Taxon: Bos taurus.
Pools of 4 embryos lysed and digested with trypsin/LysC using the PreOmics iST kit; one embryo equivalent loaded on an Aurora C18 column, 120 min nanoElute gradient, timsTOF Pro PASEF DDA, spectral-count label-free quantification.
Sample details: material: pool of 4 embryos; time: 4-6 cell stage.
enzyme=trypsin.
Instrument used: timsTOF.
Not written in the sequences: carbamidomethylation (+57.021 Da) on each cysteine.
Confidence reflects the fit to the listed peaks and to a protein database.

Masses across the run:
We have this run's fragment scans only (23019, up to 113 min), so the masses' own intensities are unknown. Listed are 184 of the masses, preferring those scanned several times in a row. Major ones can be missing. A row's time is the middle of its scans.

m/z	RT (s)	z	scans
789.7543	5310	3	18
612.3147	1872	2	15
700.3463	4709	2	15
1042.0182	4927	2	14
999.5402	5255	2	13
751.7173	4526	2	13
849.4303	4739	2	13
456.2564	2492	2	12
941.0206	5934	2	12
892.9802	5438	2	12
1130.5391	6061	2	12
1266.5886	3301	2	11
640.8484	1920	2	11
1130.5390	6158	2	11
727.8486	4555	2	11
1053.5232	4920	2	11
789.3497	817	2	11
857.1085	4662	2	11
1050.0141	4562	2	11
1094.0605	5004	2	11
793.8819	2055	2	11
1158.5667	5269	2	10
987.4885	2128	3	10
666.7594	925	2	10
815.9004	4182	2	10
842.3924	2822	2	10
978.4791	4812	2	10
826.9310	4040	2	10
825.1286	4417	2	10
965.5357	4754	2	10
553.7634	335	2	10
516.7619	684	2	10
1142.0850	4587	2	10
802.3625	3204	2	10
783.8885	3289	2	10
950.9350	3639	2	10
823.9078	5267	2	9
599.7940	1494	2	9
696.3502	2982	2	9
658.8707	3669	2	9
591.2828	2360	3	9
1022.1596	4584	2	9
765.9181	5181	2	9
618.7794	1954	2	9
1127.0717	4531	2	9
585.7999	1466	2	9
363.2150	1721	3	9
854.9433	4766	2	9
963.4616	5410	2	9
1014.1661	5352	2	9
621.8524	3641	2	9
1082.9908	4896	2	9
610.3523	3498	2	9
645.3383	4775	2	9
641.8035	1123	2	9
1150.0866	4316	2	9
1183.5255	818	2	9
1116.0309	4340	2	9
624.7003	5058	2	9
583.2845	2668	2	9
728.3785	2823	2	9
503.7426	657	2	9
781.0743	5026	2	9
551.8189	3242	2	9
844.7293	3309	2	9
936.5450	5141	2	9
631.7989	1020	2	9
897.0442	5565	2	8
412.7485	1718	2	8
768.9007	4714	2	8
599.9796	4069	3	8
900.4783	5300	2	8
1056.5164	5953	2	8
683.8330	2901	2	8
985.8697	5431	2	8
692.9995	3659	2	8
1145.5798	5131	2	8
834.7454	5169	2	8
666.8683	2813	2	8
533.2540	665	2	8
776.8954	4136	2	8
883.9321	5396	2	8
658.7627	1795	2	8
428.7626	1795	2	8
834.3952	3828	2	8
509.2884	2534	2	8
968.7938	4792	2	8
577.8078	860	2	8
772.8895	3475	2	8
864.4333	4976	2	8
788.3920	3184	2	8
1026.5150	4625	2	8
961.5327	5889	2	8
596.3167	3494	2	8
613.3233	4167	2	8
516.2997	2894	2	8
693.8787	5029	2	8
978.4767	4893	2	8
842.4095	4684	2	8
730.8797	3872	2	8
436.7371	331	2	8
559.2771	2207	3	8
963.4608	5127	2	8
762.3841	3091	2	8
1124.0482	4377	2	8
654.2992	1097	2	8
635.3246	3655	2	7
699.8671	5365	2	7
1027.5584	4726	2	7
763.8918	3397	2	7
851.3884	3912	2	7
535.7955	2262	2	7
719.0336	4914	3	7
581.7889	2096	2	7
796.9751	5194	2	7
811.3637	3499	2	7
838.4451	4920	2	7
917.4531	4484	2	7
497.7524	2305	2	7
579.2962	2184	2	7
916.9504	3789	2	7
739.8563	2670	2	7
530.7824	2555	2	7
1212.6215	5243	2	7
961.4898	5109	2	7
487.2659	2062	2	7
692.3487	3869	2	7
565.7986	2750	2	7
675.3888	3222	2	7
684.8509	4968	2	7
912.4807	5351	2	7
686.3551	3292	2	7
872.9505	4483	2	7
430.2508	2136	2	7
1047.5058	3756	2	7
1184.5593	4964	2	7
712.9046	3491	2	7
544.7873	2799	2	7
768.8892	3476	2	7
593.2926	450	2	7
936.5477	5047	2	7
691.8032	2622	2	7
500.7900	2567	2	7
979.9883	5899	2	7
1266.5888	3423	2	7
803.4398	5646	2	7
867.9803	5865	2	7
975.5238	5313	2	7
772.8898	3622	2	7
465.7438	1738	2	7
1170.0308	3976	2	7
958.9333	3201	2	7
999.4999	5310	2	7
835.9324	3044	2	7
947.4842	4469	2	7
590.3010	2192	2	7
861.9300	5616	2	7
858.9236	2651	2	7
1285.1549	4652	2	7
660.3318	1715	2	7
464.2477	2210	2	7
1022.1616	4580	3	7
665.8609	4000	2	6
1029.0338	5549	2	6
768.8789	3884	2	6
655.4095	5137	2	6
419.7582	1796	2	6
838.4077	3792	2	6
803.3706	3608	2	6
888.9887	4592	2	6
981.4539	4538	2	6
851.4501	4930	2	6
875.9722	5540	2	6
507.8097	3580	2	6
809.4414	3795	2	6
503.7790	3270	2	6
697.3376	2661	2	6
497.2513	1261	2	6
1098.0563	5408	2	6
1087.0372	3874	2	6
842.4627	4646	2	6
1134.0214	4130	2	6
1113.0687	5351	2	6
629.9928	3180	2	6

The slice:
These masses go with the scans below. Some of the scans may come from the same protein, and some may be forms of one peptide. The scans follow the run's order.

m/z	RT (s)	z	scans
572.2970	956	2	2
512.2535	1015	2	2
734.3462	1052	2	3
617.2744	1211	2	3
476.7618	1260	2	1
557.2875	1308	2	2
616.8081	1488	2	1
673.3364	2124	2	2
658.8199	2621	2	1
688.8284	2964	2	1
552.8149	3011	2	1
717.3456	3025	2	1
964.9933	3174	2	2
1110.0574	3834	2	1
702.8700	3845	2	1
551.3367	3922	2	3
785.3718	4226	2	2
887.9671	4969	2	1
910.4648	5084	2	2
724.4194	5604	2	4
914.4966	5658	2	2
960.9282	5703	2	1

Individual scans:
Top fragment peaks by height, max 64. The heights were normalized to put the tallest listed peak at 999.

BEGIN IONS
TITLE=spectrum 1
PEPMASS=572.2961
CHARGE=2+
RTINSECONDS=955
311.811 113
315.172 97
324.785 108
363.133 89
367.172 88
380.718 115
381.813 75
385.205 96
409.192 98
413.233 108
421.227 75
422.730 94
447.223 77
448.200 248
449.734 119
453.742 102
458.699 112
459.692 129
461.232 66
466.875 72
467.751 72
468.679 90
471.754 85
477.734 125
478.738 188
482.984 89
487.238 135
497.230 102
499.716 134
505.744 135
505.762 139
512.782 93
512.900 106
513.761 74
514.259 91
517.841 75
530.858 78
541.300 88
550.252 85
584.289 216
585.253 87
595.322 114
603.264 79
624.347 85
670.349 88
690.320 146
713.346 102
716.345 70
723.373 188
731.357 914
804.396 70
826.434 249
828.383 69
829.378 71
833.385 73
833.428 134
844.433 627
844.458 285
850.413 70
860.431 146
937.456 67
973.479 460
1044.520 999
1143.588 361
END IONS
Rank 1: VAELFYHHK
Conf.: 0.99
Source protein: UDP-glucose ceramide glucosyltransferase-like 1 (UGGT2, A0AAA9RVW3)
Peak labels:
ion	m/z
y8	1044.520
y5	731.357
y7	973.479
p	1143.588
y6	844.458
y4	584.289
y7-17^2+	478.738
b6	723.373
b7	860.431
y7^2+	487.238
b4	413.233
y6^2+	422.730
y8-17^2+	514.259
internal-FYHH	585.253
y3	421.227
y8-18^2+	513.761

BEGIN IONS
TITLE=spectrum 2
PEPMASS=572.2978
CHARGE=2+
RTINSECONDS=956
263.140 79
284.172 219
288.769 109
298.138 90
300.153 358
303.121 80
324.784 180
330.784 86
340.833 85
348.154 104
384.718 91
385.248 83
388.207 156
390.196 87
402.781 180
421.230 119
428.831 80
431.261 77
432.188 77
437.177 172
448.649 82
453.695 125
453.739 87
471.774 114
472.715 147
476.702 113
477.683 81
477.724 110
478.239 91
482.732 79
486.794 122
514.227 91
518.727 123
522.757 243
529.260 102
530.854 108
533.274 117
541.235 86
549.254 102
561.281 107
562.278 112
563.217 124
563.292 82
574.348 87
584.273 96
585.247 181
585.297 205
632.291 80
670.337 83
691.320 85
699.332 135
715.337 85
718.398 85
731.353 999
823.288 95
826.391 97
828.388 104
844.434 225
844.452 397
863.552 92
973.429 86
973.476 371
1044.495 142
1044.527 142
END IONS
The same precursor as scan 1 and at about the same time. Recurring here: scan 1's y3, y5, y6, y7 and y8.
Rank 1: VAELFYHHK
Conf.: 0.99
Source protein: UDP-glucose ceramide glucosyltransferase-like 1 (UGGT2, A0AAA9RVW3)
Peak labels:
ion	m/z
y5	731.353
y6	844.452
y7	973.476
b3	300.153
y8^2+	522.757
y2	284.172
y8	1044.527
y3	421.230
internal-LFYH	561.281
y7-18^2+	478.239
p-18^2+	563.292

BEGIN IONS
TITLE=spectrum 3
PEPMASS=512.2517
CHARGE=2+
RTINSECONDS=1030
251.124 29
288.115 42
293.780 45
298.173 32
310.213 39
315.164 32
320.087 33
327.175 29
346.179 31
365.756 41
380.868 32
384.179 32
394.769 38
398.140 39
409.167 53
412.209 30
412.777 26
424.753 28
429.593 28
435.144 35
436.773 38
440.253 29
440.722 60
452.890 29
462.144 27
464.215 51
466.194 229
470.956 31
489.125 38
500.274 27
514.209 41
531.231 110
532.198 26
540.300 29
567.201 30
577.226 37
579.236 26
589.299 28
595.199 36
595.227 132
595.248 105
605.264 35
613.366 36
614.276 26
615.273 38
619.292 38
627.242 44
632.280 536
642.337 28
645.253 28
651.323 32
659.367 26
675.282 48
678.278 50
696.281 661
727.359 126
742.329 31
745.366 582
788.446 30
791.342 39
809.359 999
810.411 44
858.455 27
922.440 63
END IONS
Rank 1: TLLTEGM(ox)DK
Conf.: 0.99
Source protein: UDP-glucose ceramide glucosyltransferase-like 1 (UGGT2, A0AAA9RVW3)
Peak labels:
ion	m/z
y7	809.359
y6	696.281
y7-64	745.366
y6-64	632.280
y4	466.194
y5-64	531.231
y5	595.248
y8	922.440
y3	409.167
y6-18	678.278
internal-TEG	288.115
y7-18	791.342
b3-18	310.213
y5-18	577.226
internal-GM(ox)D	320.087
b5-18	540.300

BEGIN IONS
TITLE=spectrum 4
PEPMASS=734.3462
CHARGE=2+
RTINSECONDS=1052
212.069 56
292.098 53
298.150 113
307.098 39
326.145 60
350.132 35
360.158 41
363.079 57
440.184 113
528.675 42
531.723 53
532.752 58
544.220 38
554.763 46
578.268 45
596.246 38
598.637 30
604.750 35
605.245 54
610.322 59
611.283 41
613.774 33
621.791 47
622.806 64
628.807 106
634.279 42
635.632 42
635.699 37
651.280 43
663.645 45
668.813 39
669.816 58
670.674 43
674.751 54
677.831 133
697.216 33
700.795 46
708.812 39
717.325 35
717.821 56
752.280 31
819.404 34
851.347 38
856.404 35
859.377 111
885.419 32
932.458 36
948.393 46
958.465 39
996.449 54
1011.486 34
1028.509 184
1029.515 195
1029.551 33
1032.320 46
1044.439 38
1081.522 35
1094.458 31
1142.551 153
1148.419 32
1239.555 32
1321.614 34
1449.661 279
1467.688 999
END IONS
Rank 1: NPNNPNAHSDFLK
Conf.: 0.99
Source protein: DnaJ homolog subfamily C member 10 (DNAJC10, F1N151)
Peak labels:
ion	m/z
p	1467.688
y9 M+1	1029.515
y9	1028.509
y10	1142.551
a3	298.150
b4	440.184
b8	859.377
y11^2+	628.807
b3	326.145
b6	651.280
y12-17^2+	668.813
b11-17^2+	596.246
b11^2+	604.750
internal-SDF	350.132
y9-17	1011.486
y11-17	1239.555

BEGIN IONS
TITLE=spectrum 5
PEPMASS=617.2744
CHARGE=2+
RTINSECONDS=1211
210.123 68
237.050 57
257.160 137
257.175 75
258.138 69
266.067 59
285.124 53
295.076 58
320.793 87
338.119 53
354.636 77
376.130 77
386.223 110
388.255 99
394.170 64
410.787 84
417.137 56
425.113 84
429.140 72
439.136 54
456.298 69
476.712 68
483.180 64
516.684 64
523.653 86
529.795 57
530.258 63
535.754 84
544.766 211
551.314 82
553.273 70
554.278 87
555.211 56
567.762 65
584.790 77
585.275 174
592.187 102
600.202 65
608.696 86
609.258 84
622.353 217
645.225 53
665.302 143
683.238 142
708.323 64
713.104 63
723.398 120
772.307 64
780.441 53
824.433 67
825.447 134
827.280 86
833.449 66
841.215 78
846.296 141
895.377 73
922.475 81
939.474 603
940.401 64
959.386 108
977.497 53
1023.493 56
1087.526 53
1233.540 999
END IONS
Rank 1: M(ox)M(ox)DTTAYLQK
Conf.: 0.99
Source protein: UDP-glucose ceramide glucosyltransferase-like 1 (UGGT2, A0AAA9RVW3)
Peak labels:
ion	m/z
p	1233.540
y8	939.474
y5	622.353
p-64^2+	585.275
b6	683.238
b7	846.296
y2-18	257.160
y6	723.398
b8	959.386
y3	388.255
y4	551.314
b8-64	895.377
b2	295.076

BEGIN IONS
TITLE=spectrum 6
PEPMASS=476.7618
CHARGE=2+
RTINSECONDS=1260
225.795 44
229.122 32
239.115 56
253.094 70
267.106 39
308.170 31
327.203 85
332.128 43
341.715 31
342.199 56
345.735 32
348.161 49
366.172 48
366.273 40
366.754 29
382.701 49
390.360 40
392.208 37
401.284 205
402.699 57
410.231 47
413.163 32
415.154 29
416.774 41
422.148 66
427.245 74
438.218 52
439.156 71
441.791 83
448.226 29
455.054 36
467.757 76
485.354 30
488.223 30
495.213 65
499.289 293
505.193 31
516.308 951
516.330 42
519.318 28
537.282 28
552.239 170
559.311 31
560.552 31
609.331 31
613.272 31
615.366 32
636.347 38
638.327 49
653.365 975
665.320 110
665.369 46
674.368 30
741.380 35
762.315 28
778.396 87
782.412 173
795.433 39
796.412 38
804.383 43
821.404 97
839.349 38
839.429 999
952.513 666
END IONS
Rank 1: LHDEGIIR
Conf.: 0.95
Source protein: alpha-N-acetylgalactosaminide alpha-2,6-sialyltransferase (ST6GALNAC1, F1N6V7)
Peak labels:
ion	m/z
y7	839.429
p	952.513
y3	401.284
b5	552.239
b6	665.320
y7-18	821.404
b7	778.396
p-18^2+	467.757
internal-HDEG	439.156
b4	495.213
b3-18	348.161
b3	366.172

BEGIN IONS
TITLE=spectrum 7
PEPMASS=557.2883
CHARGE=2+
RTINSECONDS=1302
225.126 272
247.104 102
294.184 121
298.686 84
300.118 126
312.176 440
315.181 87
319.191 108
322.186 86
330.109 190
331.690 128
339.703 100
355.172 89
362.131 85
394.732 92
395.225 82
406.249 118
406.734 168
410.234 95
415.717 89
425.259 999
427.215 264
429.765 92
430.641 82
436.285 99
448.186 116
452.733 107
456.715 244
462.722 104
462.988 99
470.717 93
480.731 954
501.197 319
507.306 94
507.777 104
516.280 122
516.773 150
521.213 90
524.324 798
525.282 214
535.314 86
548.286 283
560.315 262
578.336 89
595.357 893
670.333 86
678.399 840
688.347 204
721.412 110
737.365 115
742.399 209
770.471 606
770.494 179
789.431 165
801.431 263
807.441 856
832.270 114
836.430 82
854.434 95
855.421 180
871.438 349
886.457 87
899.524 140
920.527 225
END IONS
Rank 1: ELEM(ox)AVLHR
Conf.: 0.99
Source protein: UDP-glucose ceramide glucosyltransferase-like 1 (UGGT2, A0AAA9RVW3)
Peak labels:
ion	m/z
y3	425.259
y5	595.357
y7-64	807.441
y6-64	678.399
y4	524.324
y2	312.176
y7	871.438
b4-18	501.197
p-18^2+	548.286
y7-18^2+	427.215
y8-64	920.527
y6	742.399
y4-17	507.306
y5-17	578.336

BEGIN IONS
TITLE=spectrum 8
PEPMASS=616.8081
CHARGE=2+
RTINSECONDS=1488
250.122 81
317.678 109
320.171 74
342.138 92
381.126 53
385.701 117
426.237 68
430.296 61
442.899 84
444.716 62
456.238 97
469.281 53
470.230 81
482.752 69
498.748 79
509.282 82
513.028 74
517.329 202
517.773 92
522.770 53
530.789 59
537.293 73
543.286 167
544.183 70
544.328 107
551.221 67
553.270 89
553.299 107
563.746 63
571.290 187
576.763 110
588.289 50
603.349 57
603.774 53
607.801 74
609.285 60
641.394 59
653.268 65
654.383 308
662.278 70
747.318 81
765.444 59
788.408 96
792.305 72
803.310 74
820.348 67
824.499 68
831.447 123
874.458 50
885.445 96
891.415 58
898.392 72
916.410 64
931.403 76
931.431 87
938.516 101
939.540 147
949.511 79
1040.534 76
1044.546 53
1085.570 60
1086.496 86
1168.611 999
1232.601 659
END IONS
Rank 1: M(ox)M(ox)NGLHSLGLK
Conf.: 0.99
Source protein: UDP-glucose ceramide glucosyltransferase-like 1 (UGGT2, A0AAA9RVW3)
Peak labels:
ion	m/z
p	1232.601
y6	654.383
y5	517.329
y10^2+	543.286
y9	938.516
b10	1086.496
p-18^2+	607.801
b7	803.310
b8-18	898.392
y8	824.499
b8	916.410
y4	430.296
y10	1085.570
a3	381.126

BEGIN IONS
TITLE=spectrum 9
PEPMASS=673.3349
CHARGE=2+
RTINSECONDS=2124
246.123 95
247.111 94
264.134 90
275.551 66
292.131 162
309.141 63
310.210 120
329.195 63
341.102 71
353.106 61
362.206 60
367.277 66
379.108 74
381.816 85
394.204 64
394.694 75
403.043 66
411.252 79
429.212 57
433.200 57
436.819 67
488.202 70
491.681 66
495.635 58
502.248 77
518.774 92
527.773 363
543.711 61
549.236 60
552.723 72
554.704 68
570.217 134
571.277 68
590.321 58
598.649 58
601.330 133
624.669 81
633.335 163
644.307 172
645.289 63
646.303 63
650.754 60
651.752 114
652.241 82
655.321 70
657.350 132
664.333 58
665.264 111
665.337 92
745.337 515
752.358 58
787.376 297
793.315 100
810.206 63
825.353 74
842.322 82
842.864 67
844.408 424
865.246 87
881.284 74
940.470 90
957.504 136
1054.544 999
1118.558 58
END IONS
Rank 1: QYPLVTPNEER
Conf.: 0.99
Source protein: Coatomer subunit beta' (COPB2, P35605)
Peak labels:
ion	m/z
y9	1054.544
y6	745.337
y7	844.408
y9^2+	527.773
y5	644.307
b2	292.131
y8	957.504
b5	601.330
internal-PLV	310.210
y9-18^2+	518.774
a2	264.134
y8-17	940.470
p-18^2+	664.333
y3	433.200

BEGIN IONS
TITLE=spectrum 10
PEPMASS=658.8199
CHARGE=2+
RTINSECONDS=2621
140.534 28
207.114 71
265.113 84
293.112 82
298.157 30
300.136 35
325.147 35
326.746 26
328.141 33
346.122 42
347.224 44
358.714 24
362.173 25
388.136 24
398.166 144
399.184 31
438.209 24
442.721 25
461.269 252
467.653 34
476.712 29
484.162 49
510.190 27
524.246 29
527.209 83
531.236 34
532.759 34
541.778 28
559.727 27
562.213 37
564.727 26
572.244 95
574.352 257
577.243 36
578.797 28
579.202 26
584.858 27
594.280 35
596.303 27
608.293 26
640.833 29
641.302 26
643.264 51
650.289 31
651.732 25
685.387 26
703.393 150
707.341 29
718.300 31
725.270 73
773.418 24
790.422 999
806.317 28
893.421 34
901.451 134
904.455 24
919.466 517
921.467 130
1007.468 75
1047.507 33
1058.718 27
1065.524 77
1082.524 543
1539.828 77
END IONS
Rank 1: AYYESEINSLK
Conf.: 0.99
Source protein: M-phase phosphoprotein 9 (MPHOSPH9, A0A3Q1MSF7)
Peak labels:
ion	m/z
y7	790.422
y9	1082.524
y8	919.466
y5	574.352
y4	461.269
y6	703.393
b3	398.166
y8-18	901.451
b4	527.209
internal-YE	293.112
b6-18	725.270
a2	207.114
y3	347.224
internal-ESE	346.122
y9-18^2+	532.759
y6-18	685.387

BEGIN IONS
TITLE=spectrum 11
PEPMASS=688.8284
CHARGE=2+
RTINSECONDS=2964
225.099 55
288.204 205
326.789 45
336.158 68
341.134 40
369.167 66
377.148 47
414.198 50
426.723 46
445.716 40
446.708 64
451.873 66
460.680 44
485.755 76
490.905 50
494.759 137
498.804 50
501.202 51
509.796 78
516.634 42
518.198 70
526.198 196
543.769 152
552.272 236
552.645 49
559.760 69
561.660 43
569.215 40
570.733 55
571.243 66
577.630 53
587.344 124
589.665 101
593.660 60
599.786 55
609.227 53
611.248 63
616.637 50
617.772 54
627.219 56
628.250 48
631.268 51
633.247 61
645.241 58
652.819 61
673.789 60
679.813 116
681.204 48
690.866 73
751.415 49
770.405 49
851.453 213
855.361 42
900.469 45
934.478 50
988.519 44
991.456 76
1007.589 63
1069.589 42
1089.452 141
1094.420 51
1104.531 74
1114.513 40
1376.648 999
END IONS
Rank 1: SWDHTYALDIR
Conf.: 0.99
Source protein: UDP-glucose ceramide glucosyltransferase-like 1 (UGGT2, A0AAA9RVW3)
Peak labels:
ion	m/z
p	1376.648
y9^2+	552.272
y7	851.453
b4	526.198
b9	1089.452
y8^2+	494.759
y5	587.344
y8-18^2+	485.755
y8	988.519

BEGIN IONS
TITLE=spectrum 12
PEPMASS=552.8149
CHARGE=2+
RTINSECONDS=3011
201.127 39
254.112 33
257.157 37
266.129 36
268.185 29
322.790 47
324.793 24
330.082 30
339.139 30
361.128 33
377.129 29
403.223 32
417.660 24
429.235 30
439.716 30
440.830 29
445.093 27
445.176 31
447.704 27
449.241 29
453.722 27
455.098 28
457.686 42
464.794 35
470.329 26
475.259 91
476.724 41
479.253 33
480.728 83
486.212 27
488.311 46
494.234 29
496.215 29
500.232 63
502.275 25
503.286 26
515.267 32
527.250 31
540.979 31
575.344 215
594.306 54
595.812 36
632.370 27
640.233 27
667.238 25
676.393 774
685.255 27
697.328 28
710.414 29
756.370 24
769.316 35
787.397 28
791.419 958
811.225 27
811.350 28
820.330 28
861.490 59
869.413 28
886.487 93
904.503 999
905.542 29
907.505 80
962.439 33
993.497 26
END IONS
Rank 1: SIIDTSTIVR
Conf.: 0.99
Source protein: Striatin (STRN, A0A3Q1MGW7)
Peak labels:
ion	m/z
y8	904.503
y7	791.419
y6	676.393
y5	575.344
y8-18	886.487
y4	488.311
b2	201.127
y2-17	257.157
b4	429.235

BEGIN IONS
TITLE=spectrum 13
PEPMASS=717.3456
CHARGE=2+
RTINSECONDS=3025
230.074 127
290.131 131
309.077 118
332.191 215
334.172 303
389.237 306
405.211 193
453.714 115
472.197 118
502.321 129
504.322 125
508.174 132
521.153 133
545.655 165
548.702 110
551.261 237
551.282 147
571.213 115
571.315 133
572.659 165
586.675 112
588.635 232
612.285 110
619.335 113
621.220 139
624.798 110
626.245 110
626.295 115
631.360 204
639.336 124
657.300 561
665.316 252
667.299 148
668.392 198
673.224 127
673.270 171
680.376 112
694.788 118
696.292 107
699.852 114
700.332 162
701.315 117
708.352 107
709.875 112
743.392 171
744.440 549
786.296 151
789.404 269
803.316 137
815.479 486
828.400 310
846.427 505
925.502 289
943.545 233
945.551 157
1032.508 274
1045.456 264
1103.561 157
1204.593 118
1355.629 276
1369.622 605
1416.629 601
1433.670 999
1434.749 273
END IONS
Rank 1: NDNM(ox)QALEILEK
Conf.: 0.99
Source protein: InaD-like protein (PATJ, A0A3Q1MW68)
Peak labels:
ion	m/z
y6	744.440
y7	815.479
y3	389.237
b9	1045.456
y8	943.545
y5	631.360
b7-17	786.296
b7	803.316
y4	502.321
b2	230.074
b6-17	673.224
b6-64	626.245

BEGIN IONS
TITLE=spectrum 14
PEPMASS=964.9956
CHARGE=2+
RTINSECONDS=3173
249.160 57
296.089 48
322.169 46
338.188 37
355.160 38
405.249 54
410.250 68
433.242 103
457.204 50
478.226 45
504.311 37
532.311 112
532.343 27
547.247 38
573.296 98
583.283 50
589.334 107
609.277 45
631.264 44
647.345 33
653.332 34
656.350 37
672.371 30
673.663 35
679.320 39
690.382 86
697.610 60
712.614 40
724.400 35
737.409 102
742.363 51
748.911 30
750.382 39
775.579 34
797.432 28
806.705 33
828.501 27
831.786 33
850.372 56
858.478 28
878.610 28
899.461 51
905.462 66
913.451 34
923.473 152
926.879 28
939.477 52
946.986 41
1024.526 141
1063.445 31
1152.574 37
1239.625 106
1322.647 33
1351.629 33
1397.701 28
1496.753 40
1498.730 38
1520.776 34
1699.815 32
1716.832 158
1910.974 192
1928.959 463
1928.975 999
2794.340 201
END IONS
Rank 1: IVGYVGTSQTGEASGIYVK
Conf.: 0.99
Source protein: InaD-like protein (PATJ, A0A3Q1MW68)
Peak labels:
ion	m/z
y17	1716.832
y9	923.473
y10	1024.526
b5	532.311
b6	589.334
y12	1239.625
b4	433.242
y7	737.409
b7	690.382
b9	905.462
a4	405.249
y18-18^2+	899.461
y15	1496.753
y11	1152.574
b16	1520.776
y13-18	1322.647
y17-17	1699.815
b7-18	672.371
y14	1397.701

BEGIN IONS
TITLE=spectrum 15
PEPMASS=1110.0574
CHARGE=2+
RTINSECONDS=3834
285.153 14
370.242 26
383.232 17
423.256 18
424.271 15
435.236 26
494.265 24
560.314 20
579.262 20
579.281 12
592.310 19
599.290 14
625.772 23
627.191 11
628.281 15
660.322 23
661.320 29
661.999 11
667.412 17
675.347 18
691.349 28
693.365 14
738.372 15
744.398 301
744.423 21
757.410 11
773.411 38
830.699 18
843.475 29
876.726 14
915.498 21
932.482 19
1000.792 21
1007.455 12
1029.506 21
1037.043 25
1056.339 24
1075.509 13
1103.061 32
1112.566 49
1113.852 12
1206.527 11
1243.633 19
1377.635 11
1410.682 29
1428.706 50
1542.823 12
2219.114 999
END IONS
Rank 1: TVSYQVIGEDNVAVPSHLYK
Conf.: 0.90
Source protein: Nuclease EXOG, mitochondrial (EXOG, E1BAZ9)
Peak labels:
ion	m/z
p	2219.114
y6	744.398
y13	1428.706
b7-18	773.411
y7	843.475
b6-17	661.320
y13-18	1410.682
internal-PSHL	435.236
b6-18	660.322
y4	560.314
y3	423.256
internal-NVA	285.153
b10-17	1075.509
b5	579.281

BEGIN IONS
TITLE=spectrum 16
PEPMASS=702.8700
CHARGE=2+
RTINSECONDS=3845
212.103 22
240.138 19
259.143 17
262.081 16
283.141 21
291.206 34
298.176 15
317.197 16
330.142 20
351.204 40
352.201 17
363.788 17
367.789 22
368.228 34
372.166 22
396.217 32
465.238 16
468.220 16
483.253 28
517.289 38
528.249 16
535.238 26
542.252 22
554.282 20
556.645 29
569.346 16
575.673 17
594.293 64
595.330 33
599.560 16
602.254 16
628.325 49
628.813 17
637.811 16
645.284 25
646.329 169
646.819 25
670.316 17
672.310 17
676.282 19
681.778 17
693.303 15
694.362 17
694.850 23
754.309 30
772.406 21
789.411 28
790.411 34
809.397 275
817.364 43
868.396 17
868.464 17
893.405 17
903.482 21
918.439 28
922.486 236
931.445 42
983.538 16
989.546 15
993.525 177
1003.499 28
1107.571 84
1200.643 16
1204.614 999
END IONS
Rank 1: LSPNALYEELQK
Conf.: 0.99
Source protein: Long-chain fatty acid transport protein 1 (SLC27A1, Q3ZKN0)
Peak labels:
ion	m/z
y10	1204.614
y6	809.397
y7	922.486
y8	993.525
y5	646.329
y9	1107.571
y10-17^2+	594.293
y5-18	628.325
y4	517.289
b5	483.253
internal-LYEE	535.238
internal-PN	212.103
y9^2+	554.282
p-17^2+	694.362
y11-17^2+	637.811
b5-18	465.238
b3	298.176

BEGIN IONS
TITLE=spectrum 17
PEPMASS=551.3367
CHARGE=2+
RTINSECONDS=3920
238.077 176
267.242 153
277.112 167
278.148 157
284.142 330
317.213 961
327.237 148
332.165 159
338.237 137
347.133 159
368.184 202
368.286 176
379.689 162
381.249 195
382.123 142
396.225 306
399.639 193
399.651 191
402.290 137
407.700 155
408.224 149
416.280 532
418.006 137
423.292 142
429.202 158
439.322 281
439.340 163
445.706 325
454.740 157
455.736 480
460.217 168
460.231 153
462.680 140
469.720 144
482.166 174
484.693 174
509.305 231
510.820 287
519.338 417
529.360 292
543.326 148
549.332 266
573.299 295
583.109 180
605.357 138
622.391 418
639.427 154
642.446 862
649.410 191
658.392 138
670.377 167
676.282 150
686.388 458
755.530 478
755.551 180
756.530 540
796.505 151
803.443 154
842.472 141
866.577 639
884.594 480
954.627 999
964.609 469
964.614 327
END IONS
Rank 1: M(ox)AQLLIVLGK
Conf.: 0.99
Source protein: UDP-glucose ceramide glucosyltransferase-like 1 (UGGT2, A0AAA9RVW3)
Peak labels:
ion	m/z
y9	954.627
y3	317.213
y6	642.446
y4	416.280
y7	755.530
b6	686.388
b5	573.299
y5	529.360
internal-LLIV	439.322
b5-64	509.305
b4	460.217
b3	347.133
a6	658.392

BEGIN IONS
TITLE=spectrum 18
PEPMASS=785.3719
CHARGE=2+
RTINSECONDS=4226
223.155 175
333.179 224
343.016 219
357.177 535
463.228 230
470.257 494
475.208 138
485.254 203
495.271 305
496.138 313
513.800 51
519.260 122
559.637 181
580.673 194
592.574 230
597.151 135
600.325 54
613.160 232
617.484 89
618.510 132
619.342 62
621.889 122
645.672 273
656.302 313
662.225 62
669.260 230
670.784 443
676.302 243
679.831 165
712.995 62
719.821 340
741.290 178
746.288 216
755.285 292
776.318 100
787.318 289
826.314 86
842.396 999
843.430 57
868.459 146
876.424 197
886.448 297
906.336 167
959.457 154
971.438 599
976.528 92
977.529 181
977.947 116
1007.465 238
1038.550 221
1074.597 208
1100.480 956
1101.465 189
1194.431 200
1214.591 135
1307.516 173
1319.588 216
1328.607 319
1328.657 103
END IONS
Rank 1: LQDLEEAFENAYK
Conf.: 0.90
Source protein: M-phase phosphoprotein 9 (MPHOSPH9, A0A3Q1MSF7)
Peak labels:
ion	m/z
y7	842.396
y9	1100.480
y8	971.438
b3	357.177
b4	470.257
y12-18^2+	719.821

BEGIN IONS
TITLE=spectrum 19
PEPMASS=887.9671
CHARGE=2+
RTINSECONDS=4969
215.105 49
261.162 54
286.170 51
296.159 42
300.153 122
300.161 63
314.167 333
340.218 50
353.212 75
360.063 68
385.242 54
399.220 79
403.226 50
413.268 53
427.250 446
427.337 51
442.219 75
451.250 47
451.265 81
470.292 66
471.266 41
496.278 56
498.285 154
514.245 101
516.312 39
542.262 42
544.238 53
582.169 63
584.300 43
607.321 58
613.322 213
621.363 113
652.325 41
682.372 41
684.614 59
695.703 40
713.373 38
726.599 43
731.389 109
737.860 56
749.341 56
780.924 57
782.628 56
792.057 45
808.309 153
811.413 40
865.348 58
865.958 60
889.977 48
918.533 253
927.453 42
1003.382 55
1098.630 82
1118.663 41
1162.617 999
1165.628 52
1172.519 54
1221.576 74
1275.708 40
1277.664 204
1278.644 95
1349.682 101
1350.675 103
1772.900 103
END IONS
Rank 1: DVVLADPM(ox)PSLAVYLR
Conf.: 0.99
Source protein: Dehydrogenase/reductase SDR family member 7B (DHRS7B, Q3T0R4)
Peak labels:
ion	m/z
y10	1162.617
b4	427.250
b3	314.167
y8	918.533
b6	613.322
y11	1277.664
b5	498.285
internal-LAD	300.153
y5	621.363
y13^2+	731.389
y10-64	1098.630
y3	451.265
internal-VLAD	399.220
a5	470.292
y14^2+	780.924
a3	286.170
b2	215.105
b3-18	296.159
internal-PM(ox)PSL	542.262

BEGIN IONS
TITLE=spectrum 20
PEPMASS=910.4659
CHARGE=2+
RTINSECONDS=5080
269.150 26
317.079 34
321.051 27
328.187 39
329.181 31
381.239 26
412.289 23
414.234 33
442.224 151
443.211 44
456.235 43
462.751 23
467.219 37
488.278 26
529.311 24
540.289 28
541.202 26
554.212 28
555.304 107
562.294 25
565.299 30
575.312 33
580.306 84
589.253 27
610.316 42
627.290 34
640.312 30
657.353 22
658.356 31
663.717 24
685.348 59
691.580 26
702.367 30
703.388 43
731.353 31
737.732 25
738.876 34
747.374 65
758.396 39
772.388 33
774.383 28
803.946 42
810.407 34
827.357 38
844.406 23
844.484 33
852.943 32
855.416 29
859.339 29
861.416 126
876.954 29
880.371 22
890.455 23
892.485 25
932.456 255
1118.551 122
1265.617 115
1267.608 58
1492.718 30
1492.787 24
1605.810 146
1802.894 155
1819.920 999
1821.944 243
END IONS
Rank 1: DVLNIFSVASGHLYER
Conf.: 0.99
Source protein: UDP-glucose ceramide glucosyltransferase-like 1 (UGGT2, A0AAA9RVW3)
Peak labels:
ion	m/z
p	1819.920
y8	932.456
b4	442.224
y14	1605.810
y7	861.416
y10	1118.551
y11	1265.617
b5	555.304
y4	580.306
b6-17	685.348
b3	328.187
y3	467.219
a4	414.234
b7-17	772.388
y15^2+	852.943
y13	1492.718
b6	702.367
y6	774.383
y4-18	562.294
y7-17	844.406

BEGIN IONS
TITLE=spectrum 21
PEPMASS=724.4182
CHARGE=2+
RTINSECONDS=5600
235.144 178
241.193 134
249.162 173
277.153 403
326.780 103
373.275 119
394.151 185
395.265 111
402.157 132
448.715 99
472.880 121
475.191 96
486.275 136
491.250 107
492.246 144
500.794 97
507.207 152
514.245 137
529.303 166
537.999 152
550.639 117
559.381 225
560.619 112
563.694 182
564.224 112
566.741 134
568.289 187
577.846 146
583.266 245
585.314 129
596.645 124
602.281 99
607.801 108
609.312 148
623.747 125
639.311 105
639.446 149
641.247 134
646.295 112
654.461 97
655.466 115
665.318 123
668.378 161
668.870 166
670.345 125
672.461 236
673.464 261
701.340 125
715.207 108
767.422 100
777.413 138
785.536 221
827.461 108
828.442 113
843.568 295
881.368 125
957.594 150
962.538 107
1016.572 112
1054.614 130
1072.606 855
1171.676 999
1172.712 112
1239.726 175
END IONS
Rank 1: IYVDDGLISLLVK
Conf.: 0.99
Source protein: Pyruvate kinase (PKM, A0AAA9RXQ2)
Peak labels:
ion	m/z
y11	1171.676
y10	1072.606
b2	277.153
y6	672.461
y5	559.381
y7	785.536
a2	249.162
y9	957.594
y11-17^2+	577.846
y10-18	1054.614
b4	491.250
y6-18	654.461

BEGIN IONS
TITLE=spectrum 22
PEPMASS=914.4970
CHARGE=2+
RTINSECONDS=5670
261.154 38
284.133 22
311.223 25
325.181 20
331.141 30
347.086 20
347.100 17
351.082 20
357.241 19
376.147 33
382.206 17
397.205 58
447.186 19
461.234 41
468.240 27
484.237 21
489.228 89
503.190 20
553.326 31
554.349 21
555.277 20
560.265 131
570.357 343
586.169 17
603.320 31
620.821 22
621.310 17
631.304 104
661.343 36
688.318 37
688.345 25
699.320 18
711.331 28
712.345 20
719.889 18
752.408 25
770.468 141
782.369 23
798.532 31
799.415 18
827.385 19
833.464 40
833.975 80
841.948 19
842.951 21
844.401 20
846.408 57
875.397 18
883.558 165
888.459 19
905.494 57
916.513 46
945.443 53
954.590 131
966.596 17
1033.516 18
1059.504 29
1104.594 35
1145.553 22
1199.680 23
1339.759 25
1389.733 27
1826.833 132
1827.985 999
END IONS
Rank 1: YPDLAAGWALSIPLVNK
Conf.: 0.99
Source protein: Beta-1,3-glucosyltransferase (B3GLCT, A0AAA9TL60)
Peak labels:
ion	m/z
p	1827.985
y5	570.357
y8	883.558
y7	770.468
b5	560.265
y9	954.590
b6	631.304
b4	489.228
internal-PDLA	397.205
p-18^2+	905.494
b9	945.443
a4	461.234
y2	261.154
b7	688.318
b3	376.147
y5-17	553.326
internal-PDLAA	468.240
y13	1339.759
b11	1145.553

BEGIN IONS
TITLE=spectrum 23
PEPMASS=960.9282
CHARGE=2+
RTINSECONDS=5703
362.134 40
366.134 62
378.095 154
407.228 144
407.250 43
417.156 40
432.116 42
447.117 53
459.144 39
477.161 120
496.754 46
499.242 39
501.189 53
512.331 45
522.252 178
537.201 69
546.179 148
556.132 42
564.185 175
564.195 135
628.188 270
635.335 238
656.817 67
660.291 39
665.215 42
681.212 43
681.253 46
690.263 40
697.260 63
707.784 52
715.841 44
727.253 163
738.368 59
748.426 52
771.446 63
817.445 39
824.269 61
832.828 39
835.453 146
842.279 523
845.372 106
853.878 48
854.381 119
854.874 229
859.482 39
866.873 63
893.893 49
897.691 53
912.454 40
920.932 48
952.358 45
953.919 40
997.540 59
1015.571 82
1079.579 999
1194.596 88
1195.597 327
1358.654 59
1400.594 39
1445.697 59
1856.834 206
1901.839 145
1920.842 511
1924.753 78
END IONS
Rank 1: VDM(ox)DSYDPFSLLDM(ox)LK
Conf.: 0.99
Source protein: UDP-glucose ceramide glucosyltransferase-like 1 (UGGT2, A0AAA9RVW3)
Peak labels:
ion	m/z
y9	1079.579
b7	842.279
p	1920.842
y5	635.335
y4	522.252
b6	727.253
internal-DM(ox)D	378.095
b5-18	546.179
y7	835.453
y3	407.228
b5	564.195
b4	477.161
y14-17^2+	845.372
y10	1194.596
y9-64	1015.571
b7-18	824.269
y6	748.426
y14^2+	853.878
b3	362.134
y7-18	817.445

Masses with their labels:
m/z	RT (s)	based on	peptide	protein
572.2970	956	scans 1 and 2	VAELFYHHK	UGGT2
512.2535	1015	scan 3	TLLTEGM(ox)DK	UGGT2
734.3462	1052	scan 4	NPNNPNAHSDFLK	DNAJC10
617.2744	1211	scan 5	M(ox)M(ox)DTTAYLQK	UGGT2
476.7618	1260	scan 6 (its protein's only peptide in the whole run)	LHDEGIIR	ST6GALNAC1 (rests on one peptide)
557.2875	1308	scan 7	ELEM(ox)AVLHR	UGGT2
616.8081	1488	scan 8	M(ox)M(ox)NGLHSLGLK	UGGT2
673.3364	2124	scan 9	QYPLVTPNEER	COPB2
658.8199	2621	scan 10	AYYESEINSLK	MPHOSPH9
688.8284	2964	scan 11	SWDHTYALDIR	UGGT2
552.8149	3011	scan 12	SIIDTSTIVR	STRN
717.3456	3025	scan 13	NDNM(ox)QALEILEK	PATJ
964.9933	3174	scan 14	IVGYVGTSQTGEASGIYVK	PATJ
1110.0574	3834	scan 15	TVSYQVIGEDNVAVPSHLYK	EXOG
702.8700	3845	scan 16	LSPNALYEELQK	SLC27A1
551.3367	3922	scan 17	M(ox)AQLLIVLGK	UGGT2
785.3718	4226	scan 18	LQDLEEAFENAYK	MPHOSPH9
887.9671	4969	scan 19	DVVLADPM(ox)PSLAVYLR	DHRS7B
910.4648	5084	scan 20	DVLNIFSVASGHLYER	UGGT2
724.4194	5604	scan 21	IYVDDGLISLLVK	PKM
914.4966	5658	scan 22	YPDLAAGWALSIPLVNK	B3GLCT
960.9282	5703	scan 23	VDM(ox)DSYDPFSLLDM(ox)LK	UGGT2

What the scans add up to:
- Scans 1, 2, 3, 5, 7, 8, 11, 17, 20 and 23: 9 peptides of UDP-glucose ceramide glucosyltransferase-like 1 (UGGT2, A0AAA9RVW3). These scans cover residues 384-399, 404-414, 428-438, 500-508, 634-652, 827-835, 978-987 and 1230-1245 of its 1517 residues.
- Scans 10 and 18: 2 peptides of M-phase phosphoprotein 9 (MPHOSPH9, A0A3Q1MSF7). These scans cover residues 613-623 and 718-730 of its 1182 residues.
- Scans 13 and 14: 2 peptides of InaD-like protein (PATJ, A0A3Q1MW68). These scans cover residues 381-399 and 507-518 of its 1913 residues.